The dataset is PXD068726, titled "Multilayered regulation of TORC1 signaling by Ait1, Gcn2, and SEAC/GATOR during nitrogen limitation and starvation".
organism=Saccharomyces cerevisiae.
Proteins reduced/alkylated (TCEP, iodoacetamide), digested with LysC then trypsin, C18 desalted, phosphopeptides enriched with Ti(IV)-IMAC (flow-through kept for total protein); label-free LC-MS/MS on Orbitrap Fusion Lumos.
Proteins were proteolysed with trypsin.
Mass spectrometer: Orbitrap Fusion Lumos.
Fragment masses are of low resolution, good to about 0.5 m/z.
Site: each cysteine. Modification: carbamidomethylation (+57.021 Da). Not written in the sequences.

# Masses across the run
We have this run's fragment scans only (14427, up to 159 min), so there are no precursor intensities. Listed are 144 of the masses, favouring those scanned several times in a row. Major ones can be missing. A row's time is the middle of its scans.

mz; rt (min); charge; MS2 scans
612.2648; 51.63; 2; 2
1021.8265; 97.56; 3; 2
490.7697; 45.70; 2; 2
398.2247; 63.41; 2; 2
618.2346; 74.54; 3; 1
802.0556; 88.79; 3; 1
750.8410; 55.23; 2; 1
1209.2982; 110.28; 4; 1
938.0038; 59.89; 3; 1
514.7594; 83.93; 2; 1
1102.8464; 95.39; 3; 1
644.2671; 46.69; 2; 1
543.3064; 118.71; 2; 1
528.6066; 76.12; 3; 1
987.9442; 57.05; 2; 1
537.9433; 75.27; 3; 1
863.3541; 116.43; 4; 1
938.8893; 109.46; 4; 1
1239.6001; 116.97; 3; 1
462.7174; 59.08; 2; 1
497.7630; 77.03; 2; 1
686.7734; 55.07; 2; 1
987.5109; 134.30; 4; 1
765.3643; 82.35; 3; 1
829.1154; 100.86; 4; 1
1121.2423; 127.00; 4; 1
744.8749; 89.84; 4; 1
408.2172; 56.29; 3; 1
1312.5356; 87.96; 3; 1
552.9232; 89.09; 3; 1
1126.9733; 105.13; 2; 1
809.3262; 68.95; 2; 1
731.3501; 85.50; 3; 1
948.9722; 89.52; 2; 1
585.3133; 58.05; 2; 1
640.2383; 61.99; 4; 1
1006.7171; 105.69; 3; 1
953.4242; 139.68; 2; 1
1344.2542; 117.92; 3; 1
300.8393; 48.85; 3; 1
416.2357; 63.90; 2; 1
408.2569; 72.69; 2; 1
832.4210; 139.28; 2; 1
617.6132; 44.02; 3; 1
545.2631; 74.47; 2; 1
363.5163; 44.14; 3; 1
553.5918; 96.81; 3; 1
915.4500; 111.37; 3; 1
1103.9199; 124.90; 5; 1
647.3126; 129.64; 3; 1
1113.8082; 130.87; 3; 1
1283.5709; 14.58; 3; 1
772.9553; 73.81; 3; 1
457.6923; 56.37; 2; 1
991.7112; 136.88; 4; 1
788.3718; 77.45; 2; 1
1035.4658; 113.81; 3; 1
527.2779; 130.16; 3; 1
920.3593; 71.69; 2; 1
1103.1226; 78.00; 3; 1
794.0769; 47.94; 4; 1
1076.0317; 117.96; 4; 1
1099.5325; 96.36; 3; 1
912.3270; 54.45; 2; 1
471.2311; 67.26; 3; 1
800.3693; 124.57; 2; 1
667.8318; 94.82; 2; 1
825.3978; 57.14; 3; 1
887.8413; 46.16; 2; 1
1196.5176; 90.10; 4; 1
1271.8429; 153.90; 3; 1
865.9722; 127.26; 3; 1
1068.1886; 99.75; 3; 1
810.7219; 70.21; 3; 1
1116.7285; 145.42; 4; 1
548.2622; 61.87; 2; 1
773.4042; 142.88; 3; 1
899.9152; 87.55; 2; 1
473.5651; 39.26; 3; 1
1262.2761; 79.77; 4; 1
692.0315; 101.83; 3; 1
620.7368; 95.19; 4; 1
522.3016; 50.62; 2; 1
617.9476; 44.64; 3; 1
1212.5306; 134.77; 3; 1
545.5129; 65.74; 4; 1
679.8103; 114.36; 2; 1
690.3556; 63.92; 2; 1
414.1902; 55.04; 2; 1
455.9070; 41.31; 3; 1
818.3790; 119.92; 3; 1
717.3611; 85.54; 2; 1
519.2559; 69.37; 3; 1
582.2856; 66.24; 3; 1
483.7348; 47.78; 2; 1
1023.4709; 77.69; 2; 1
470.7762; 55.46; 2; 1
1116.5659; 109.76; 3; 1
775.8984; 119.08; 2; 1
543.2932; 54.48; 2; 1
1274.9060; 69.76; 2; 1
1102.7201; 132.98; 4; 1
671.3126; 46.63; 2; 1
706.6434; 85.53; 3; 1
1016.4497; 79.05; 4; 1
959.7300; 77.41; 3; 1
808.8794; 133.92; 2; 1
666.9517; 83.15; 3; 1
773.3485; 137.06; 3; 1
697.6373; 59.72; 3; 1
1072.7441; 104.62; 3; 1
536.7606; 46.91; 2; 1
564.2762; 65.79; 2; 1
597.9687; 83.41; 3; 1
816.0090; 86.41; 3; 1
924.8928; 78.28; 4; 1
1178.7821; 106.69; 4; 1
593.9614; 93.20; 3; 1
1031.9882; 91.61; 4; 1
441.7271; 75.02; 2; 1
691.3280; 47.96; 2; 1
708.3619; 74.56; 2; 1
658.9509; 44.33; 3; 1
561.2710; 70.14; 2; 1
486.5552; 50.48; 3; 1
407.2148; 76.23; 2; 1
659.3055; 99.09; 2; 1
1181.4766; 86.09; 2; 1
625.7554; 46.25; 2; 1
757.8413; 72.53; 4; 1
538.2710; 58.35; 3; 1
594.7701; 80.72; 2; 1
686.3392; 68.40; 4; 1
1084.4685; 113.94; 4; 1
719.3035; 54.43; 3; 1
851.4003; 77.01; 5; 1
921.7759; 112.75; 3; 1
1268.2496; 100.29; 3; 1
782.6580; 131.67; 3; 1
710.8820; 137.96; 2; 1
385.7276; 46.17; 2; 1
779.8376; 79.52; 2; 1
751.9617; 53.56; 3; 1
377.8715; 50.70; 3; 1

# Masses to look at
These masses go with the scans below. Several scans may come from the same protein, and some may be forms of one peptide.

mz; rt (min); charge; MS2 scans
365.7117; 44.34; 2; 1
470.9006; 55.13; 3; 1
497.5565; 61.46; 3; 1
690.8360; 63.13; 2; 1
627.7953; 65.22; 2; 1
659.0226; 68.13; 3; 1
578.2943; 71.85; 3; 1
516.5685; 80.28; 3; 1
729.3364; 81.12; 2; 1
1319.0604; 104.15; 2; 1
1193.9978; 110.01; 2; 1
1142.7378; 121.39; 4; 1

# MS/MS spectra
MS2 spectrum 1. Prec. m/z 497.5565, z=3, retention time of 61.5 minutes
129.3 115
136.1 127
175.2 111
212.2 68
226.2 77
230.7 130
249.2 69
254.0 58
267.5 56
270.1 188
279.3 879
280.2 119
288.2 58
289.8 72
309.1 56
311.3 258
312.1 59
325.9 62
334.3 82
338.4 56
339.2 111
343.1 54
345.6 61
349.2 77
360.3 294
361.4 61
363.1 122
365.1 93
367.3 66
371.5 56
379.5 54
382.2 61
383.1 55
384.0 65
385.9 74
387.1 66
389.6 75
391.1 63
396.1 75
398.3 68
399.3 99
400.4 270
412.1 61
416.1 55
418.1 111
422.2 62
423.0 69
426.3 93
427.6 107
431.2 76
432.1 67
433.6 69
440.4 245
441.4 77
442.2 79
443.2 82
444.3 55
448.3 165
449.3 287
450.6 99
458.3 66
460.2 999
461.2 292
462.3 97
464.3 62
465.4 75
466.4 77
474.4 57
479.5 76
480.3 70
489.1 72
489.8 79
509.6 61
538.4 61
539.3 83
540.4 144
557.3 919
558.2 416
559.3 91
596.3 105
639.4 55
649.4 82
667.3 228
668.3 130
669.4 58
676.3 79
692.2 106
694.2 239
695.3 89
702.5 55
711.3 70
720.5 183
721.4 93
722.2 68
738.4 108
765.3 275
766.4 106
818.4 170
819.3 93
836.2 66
Peptide: RLSTS(ph)S(ph)AAPPTSR (low, 40%) / RLS(ph)TSS(ph)AAPPTSR (very low, 20%) / RLS(ph)TS(ph)SAAPPTSR (very low, 20%) / RLST(ph)SS(ph)AAPPTSR (very low, 10%)
Source protein: Meiotic sister-chromatid recombination protein 3 (MSC3, Q05812)
Peaks accounted for, assuming the first: [(175.2, "y1"), (230.7, "y4²⁺"), (270.1, "b2"), (279.3, "y5²⁺"), (339.2, "b3-H2O"), (363.1, "y3"), (458.3, "b4"), (460.2, "y4"), (461.2, "y4+i"), (539.3, "y5-H2O"), (557.3, "y5"), (558.2, "y5+i"), (694.2, "b6-H3PO4"), (695.3, "b6-H3PO4+i"), (765.3, "b7-H3PO4"), (766.4, "b7-H3PO4+i"), (836.2, "b8-H3PO4")]

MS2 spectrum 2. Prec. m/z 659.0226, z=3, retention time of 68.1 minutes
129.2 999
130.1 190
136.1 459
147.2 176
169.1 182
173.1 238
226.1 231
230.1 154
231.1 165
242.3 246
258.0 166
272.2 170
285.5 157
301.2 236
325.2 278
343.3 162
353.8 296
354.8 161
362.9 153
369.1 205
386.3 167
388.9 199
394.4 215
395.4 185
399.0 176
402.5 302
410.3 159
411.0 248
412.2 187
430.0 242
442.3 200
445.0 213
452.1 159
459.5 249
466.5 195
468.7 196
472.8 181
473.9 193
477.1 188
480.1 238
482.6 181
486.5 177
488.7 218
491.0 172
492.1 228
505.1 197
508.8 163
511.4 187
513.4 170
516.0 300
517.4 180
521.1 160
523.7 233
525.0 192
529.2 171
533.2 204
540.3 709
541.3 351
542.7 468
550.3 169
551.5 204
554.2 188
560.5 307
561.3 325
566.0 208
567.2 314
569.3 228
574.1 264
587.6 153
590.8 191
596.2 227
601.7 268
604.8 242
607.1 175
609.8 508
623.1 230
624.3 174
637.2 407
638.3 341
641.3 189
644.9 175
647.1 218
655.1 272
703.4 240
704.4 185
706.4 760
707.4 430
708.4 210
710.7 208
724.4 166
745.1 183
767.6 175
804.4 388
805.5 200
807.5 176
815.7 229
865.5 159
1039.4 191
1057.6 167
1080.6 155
Peptide: IKTEPVQSSSLPS(ph)PPAKK with an M+1 precursor (high, 98%)
Source protein: DNA topoisomerase 1 (TOP1, P04786)
Peaks accounted for: [(129.2, "y1-H2O"), (147.2, "y1"), (242.3, "b2"), (325.2, "b3-H2O"), (343.3, "b3"), (442.3, "b8²⁺"), (529.2, "b10²⁺"), (540.3, "y5"), (569.3, "b5"), (706.4, "y7-H3PO4"), (804.4, "y7"), (805.5, "y7+i"), (865.5, "b8-H2O or b17-H3PO4²⁺"), (1057.6, "b10")]

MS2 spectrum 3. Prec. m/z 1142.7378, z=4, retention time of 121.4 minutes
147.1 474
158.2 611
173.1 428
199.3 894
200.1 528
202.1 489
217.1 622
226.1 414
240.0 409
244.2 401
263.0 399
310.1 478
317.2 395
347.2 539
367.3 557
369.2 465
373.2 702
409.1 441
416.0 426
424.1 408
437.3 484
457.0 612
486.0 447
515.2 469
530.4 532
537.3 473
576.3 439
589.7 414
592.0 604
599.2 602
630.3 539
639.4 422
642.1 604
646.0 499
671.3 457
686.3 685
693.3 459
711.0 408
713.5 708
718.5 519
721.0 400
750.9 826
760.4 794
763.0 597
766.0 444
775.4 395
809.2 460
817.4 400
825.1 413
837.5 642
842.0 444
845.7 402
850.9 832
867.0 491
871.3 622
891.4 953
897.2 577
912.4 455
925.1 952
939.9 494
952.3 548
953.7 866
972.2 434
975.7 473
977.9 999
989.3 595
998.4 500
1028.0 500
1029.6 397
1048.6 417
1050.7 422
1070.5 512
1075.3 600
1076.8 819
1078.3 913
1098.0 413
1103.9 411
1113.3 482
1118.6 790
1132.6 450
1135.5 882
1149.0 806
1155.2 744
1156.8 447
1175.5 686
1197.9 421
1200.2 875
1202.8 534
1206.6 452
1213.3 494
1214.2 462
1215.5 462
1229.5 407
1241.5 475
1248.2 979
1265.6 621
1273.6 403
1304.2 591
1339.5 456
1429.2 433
Peptide: no reliable match

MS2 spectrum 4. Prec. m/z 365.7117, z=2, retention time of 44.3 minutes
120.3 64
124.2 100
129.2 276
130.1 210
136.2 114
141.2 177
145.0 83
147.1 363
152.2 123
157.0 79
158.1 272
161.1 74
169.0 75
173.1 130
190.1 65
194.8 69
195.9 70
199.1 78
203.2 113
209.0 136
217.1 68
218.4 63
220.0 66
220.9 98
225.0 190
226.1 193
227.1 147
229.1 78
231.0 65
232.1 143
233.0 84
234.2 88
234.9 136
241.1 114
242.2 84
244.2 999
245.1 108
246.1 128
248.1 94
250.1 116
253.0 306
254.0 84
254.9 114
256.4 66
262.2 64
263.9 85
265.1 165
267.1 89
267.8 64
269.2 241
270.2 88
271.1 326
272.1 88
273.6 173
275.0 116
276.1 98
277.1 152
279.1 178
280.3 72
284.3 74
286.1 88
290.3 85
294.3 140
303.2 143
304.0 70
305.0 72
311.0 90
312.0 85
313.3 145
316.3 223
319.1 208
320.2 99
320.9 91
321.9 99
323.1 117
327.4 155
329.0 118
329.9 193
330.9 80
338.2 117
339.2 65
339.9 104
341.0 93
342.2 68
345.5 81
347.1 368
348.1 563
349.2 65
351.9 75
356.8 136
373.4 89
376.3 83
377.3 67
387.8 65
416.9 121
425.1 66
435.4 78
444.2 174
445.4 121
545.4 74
Peptide: NATSLPK (medium, 75%)
Source protein: Sulfite reductase [NADPH] flavoprotein component (MET10, P39692), if the peptide is right
Peaks accounted for: [(147.1, "y1"), (158.1, "a2"), (169.0, "b2-NH3"), (244.2, "y2"), (269.2, "b3-H2O"), (356.8, "parent-H2O²⁺"), (444.2, "y4"), (545.4, "y5")]

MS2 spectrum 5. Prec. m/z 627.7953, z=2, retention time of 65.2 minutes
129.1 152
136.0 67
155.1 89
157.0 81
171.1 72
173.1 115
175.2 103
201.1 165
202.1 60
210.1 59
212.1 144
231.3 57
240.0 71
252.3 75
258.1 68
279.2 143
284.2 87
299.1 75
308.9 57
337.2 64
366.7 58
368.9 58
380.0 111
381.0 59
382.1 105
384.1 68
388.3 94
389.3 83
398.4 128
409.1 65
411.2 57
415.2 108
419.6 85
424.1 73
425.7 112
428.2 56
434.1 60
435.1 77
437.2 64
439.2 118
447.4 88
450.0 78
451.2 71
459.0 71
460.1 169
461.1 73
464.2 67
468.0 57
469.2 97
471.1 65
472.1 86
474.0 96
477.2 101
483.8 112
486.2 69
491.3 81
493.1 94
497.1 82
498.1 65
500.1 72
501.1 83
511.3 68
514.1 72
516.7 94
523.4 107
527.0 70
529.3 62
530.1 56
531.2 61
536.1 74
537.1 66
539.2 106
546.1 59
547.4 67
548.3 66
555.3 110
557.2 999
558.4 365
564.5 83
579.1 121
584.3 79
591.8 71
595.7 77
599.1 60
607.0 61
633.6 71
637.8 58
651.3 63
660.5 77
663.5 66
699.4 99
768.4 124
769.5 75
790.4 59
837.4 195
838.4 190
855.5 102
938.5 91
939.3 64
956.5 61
Peptide: LSTSS(ph)AAPPTSR (fairly high, 85%) / LSTS(ph)SAAPPTSR (very low, 5%) / LST(ph)SSAAPPTSR (very low, 5%)
Source protein: Meiotic sister-chromatid recombination protein 3 (MSC3, Q05812)
Peaks accounted for, assuming the first: [(157.0, "y1-H2O"), (173.1, "a2"), (175.2, "y1"), (201.1, "b2"), (284.2, "b3-H2O"), (460.1, "y4"), (477.2, "y9²⁺"), (529.3, "b6-H3PO4"), (557.2, "y5"), (579.1, "parent-H3PO4²⁺"), (699.4, "y7"), (768.4, "y8-H3PO4"), (769.5, "y8-H3PO4+i"), (855.5, "y9-H3PO4"), (956.5, "y10-H3PO4")]

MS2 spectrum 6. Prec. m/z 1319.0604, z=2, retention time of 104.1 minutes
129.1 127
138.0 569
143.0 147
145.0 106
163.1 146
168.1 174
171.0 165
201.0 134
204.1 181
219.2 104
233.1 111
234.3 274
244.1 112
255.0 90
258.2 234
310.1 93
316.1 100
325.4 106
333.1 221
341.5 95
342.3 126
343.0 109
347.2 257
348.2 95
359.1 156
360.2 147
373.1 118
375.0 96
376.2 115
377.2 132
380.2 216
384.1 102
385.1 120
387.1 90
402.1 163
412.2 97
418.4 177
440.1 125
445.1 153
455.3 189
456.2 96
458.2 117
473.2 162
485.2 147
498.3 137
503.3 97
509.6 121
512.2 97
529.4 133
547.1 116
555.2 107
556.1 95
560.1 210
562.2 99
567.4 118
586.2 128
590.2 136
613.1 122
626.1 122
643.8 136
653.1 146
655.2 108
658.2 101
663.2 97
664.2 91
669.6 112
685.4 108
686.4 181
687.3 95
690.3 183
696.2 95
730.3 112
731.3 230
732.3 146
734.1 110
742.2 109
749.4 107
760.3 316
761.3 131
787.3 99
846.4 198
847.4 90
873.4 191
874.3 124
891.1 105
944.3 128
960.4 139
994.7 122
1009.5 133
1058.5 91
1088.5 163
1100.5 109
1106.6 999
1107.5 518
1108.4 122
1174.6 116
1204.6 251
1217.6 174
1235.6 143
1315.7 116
Peptide: VASMNSASLQDEAEPYDS(ph)DEAISK (fairly high, 95%)
Source protein: DNA topoisomerase 1 (TOP1, P04786)
Peaks accounted for: [(129.1, "y1-H2O"), (171.0, "b2"), (234.3, "y2"), (258.2, "b3"), (347.2, "y3"), (418.4, "y4"), (485.2, "b5-H2O"), (503.3, "b5"), (529.4, "y5-H2O"), (590.2, "b6"), (730.3, "b8-H2O"), (731.3, "b8-NH3 or y7-H3PO4"), (846.4, "y8-H3PO4"), (847.4, "y8-H3PO4+i"), (944.3, "y8"), (1009.5, "y9-H3PO4"), (1106.6, "y10-H3PO4"), (1204.6, "y10"), (1235.6, "y11-H3PO4")]

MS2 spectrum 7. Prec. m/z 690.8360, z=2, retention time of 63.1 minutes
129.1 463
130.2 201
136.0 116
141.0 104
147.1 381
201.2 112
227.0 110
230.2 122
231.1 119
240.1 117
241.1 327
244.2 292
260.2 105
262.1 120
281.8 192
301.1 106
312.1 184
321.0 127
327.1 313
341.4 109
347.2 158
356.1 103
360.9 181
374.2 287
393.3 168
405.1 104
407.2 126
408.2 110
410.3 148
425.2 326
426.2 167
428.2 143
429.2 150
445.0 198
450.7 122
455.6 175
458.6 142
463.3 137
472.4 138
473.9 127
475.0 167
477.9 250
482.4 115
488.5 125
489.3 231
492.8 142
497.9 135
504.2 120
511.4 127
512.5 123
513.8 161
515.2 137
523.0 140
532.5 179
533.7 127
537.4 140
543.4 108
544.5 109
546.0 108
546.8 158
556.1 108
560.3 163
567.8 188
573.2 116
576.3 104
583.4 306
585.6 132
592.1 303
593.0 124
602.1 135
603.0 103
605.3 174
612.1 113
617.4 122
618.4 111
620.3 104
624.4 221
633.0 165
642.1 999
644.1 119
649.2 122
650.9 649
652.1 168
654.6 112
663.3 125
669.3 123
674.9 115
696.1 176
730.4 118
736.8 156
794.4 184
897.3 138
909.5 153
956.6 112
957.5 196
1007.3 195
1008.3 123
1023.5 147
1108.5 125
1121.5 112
Peptide: T(ph)RSPELQDNLK (fairly high, 85%) / TRS(ph)PELQDNLK (very low, 15%)
Source protein: Meiotic sister-chromatid recombination protein 3 (MSC3, Q05812)
Peaks accounted for, assuming the first: [(129.1, "y1-H2O"), (147.1, "y1"), (240.1, "b2-H3PO4"), (260.2, "y2"), (321.0, "b2-NH3"), (327.1, "b3-H3PO4"), (374.2, "y3"), (407.2, "b3-H2O"), (425.2, "b3"), (489.3, "y4"), (504.2, "b4-H2O or b8²⁺"), (617.4, "y5"), (642.1, "parent-H3PO4²⁺"), (730.4, "y6"), (794.4, "b7-H3PO4"), (909.5, "b8-H3PO4"), (956.6, "y8"), (1007.3, "b8"), (1008.3, "b8+i"), (1023.5, "b9-H3PO4"), (1121.5, "b9")]

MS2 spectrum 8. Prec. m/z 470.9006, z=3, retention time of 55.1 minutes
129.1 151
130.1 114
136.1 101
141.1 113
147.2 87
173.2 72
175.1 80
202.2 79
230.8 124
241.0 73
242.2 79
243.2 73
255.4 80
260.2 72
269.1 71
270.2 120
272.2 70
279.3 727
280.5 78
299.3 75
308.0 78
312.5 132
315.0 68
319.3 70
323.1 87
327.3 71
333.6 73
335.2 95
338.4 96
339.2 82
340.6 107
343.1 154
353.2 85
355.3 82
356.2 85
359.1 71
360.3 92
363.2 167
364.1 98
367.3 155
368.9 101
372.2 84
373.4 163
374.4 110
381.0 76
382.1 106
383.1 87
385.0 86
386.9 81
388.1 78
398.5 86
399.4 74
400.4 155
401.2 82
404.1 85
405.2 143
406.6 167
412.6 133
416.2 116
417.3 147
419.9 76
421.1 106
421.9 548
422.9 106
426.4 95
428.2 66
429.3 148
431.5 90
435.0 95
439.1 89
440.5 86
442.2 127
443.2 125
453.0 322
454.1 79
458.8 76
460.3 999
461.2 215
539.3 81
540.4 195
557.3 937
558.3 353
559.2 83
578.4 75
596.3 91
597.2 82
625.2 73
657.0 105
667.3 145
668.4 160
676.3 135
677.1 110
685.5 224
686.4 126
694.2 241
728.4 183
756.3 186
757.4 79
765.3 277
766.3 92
Peptide: RLS(ph)TSSAAPPTSR (low, 45%) / RLST(ph)SSAAPPTSR (very low, 25%) / RLSTS(ph)SAAPPTSR (very low, 25%) / RLSTSS(ph)AAPPTSR (very low, 5%)
Source protein: Meiotic sister-chromatid recombination protein 3 (MSC3, Q05812)
Peaks accounted for, assuming the first: [(129.1, "a1"), (175.1, "y1"), (242.2, "a2"), (270.2, "b2"), (279.3, "y5²⁺"), (308.0, "b6-H3PO4²⁺"), (363.2, "y3"), (460.3, "y4"), (461.2, "y4+i"), (557.3, "y5"), (558.3, "y5+i"), (625.2, "b5")]

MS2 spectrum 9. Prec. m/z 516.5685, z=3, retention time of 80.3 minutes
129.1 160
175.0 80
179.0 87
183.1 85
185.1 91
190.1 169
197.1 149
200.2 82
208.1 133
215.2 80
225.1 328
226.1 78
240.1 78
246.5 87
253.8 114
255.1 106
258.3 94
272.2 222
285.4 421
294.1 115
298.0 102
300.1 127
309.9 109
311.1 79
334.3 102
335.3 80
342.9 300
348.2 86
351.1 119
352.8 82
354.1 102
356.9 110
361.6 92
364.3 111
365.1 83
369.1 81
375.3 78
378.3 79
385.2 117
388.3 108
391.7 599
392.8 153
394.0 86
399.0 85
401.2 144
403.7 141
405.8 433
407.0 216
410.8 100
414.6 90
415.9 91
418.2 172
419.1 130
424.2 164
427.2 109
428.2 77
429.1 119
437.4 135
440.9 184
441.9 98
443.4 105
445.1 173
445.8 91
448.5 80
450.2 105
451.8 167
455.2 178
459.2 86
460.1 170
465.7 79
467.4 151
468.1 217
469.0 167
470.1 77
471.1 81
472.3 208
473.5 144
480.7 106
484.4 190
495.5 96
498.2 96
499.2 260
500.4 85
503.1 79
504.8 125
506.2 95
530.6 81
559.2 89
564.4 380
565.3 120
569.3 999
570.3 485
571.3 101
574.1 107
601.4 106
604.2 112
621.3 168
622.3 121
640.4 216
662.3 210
Peptide: SHS(ph)LVS(ph)HAPSIPR (high, 98%)
Source protein: Meiotic sister-chromatid recombination protein 3 (MSC3, Q05812)
Peaks accounted for: [(175.0, "y1"), (225.1, "b2"), (272.2, "y2"), (285.4, "y5²⁺"), (294.1, "b3-H3PO4"), (385.2, "y3"), (405.8, "b7-H3PO4²⁺"), (472.3, "y4"), (569.3, "y5"), (570.3, "y5+i"), (604.2, "b5"), (640.4, "y6"), (662.3, "y11²⁺")]

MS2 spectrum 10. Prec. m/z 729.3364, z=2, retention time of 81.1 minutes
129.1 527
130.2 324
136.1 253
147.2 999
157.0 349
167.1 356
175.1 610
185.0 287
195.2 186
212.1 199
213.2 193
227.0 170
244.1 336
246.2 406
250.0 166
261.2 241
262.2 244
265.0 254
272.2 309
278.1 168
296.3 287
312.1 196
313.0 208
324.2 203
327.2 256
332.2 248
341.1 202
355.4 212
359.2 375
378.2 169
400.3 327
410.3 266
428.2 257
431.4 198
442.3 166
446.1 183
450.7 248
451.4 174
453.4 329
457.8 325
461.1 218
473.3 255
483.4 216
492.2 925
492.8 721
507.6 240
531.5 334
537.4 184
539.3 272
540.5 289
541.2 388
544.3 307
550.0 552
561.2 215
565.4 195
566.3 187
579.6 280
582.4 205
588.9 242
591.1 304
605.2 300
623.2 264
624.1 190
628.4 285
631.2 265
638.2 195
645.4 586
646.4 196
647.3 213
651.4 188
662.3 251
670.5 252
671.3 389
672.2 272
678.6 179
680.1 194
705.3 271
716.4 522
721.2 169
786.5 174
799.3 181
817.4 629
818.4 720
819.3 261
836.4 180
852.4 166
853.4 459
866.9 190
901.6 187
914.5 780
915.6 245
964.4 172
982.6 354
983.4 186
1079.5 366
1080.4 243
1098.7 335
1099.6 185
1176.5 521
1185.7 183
Peptide: SSSDS(ph)PTATANLVK (fairly high, 95%)
Source protein: Meiotic sister-chromatid recombination protein 3 (MSC3, Q05812)
Peaks accounted for: [(129.1, "y1-H2O"), (147.2, "y1"), (157.0, "b2-H2O"), (175.1, "b2"), (244.1, "b3-H2O"), (246.2, "y2"), (262.2, "b3"), (341.1, "y3-H2O"), (359.2, "y3"), (446.1, "b5-H3PO4"), (457.8, "y9²⁺"), (473.3, "y4"), (541.2, "y10²⁺"), (544.3, "y5"), (550.0, "y11-H3PO4²⁺"), (623.2, "b6-H2O"), (628.4, "y6-NH3"), (645.4, "y6"), (646.4, "y6+i"), (716.4, "y7"), (817.4, "y8"), (914.5, "y9"), (915.6, "y9+i"), (1098.7, "y11-H3PO4"), (1099.6, "y11-H3PO4+i"), (1185.7, "y12-H3PO4")]

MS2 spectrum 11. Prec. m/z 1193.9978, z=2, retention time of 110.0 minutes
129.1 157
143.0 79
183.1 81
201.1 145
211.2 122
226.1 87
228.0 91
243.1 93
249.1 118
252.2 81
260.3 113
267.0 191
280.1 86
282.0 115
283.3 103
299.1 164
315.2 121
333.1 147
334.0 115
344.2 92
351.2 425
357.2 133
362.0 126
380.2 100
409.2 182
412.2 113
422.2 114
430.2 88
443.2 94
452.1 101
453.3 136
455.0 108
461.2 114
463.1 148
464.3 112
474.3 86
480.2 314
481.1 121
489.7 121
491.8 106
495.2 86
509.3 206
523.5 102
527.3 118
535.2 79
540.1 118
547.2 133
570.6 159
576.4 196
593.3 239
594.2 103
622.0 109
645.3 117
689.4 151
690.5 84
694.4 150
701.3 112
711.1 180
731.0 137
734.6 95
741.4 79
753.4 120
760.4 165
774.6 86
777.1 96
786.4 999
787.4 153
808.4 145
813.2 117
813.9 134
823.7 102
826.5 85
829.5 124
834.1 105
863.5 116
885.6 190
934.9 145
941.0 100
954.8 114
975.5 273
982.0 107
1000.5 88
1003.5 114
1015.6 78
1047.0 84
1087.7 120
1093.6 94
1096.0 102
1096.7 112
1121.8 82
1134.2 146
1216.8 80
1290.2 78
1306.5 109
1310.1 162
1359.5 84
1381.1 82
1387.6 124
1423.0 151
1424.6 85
Peptide: VNHELS(ph)S(ph)DDDDDVPLSQTLK (high, 99%)
Source protein: DNA topoisomerase 1 (TOP1, P04786)
Peaks accounted for: [(243.1, "y2-NH3"), (260.3, "y2"), (333.1, "b3-H2O"), (351.2, "b3"), (480.2, "b4"), (481.1, "b4+i"), (576.4, "y5"), (593.3, "b5"), (594.2, "b5+i"), (689.4, "y6"), (690.5, "y6+i"), (731.0, "y13²⁺"), (760.4, "b6"), (786.4, "y7"), (787.4, "y7+i"), (885.6, "y8"), (1000.5, "y9"), (1015.6, "b18-H3PO4²⁺")]

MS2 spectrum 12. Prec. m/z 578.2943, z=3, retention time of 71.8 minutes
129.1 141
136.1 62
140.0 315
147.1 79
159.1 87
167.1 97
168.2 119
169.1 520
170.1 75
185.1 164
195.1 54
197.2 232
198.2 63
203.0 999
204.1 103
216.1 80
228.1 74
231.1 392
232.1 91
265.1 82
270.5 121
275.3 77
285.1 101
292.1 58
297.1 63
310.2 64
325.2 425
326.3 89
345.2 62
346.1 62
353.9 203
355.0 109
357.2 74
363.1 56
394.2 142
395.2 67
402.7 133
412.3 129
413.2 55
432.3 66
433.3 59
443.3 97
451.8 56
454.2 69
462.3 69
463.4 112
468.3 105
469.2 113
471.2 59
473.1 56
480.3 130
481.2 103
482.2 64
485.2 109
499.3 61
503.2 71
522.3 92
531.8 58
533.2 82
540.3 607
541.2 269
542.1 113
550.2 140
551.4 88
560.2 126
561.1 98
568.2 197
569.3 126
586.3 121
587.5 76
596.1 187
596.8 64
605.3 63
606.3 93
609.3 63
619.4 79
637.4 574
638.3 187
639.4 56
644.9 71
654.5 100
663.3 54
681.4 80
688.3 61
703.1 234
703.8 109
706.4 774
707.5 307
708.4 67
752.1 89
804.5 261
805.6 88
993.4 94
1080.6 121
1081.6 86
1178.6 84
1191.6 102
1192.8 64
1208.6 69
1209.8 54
Peptide: TEPVQSSSLPS(ph)PPAKK (high, 99%)
Source protein: DNA topoisomerase 1 (TOP1, P04786)
Peaks accounted for: [(147.1, "y1"), (203.0, "a2"), (231.1, "b2"), (275.3, "y2"), (310.2, "b3-H2O"), (402.7, "y7²⁺"), (443.3, "y4"), (540.3, "y5"), (541.2, "y5+i"), (596.8, "b12-H3PO4²⁺"), (609.3, "y6-H3PO4"), (703.8, "y13²⁺"), (706.4, "y7-H3PO4"), (752.1, "y14²⁺"), (804.5, "y7"), (805.6, "y7+i"), (1080.6, "y11-H3PO4"), (1081.6, "y11-H3PO4+i"), (1178.6, "y11"), (1208.6, "y12-H3PO4"), (1209.8, "y12-H3PO4+i")]

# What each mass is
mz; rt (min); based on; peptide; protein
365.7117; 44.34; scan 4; NATSLPK (uncertain); MET10, if the peptide is right
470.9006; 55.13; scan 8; RLS(ph)TSSAAPPTSR (site uncertain); MSC3
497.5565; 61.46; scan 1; RLSTS(ph)S(ph)AAPPTSR (site uncertain); MSC3
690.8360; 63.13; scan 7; T(ph)RSPELQDNLK (site uncertain); MSC3
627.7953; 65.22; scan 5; LSTSS(ph)AAPPTSR (site uncertain); MSC3
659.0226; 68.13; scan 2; IKTEPVQSSSLPS(ph)PPAKK with an M+1 precursor; TOP1
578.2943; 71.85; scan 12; TEPVQSSSLPS(ph)PPAKK; TOP1
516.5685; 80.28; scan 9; SHS(ph)LVS(ph)HAPSIPR; MSC3
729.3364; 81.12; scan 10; SSSDS(ph)PTATANLVK; MSC3
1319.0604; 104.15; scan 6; VASMNSASLQDEAEPYDS(ph)DEAISK; TOP1
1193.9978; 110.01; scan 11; VNHELS(ph)S(ph)DDDDDVPLSQTLK; TOP1
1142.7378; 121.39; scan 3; no label; -

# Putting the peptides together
- Scans 1, 5, 7, 8, 9 and 10: 5 peptides of Meiotic sister-chromatid recombination protein 3 (MSC3, Q05812). These scans cover residues 55-67, 78-90, 388-401 and 646-656 of its 728 residues.
- Scans 2, 6, 11 and 12: 4 peptides of DNA topoisomerase 1 (TOP1, P04786). These scans cover residues 9-28, 32-55 and 64-81 of its 769 residues.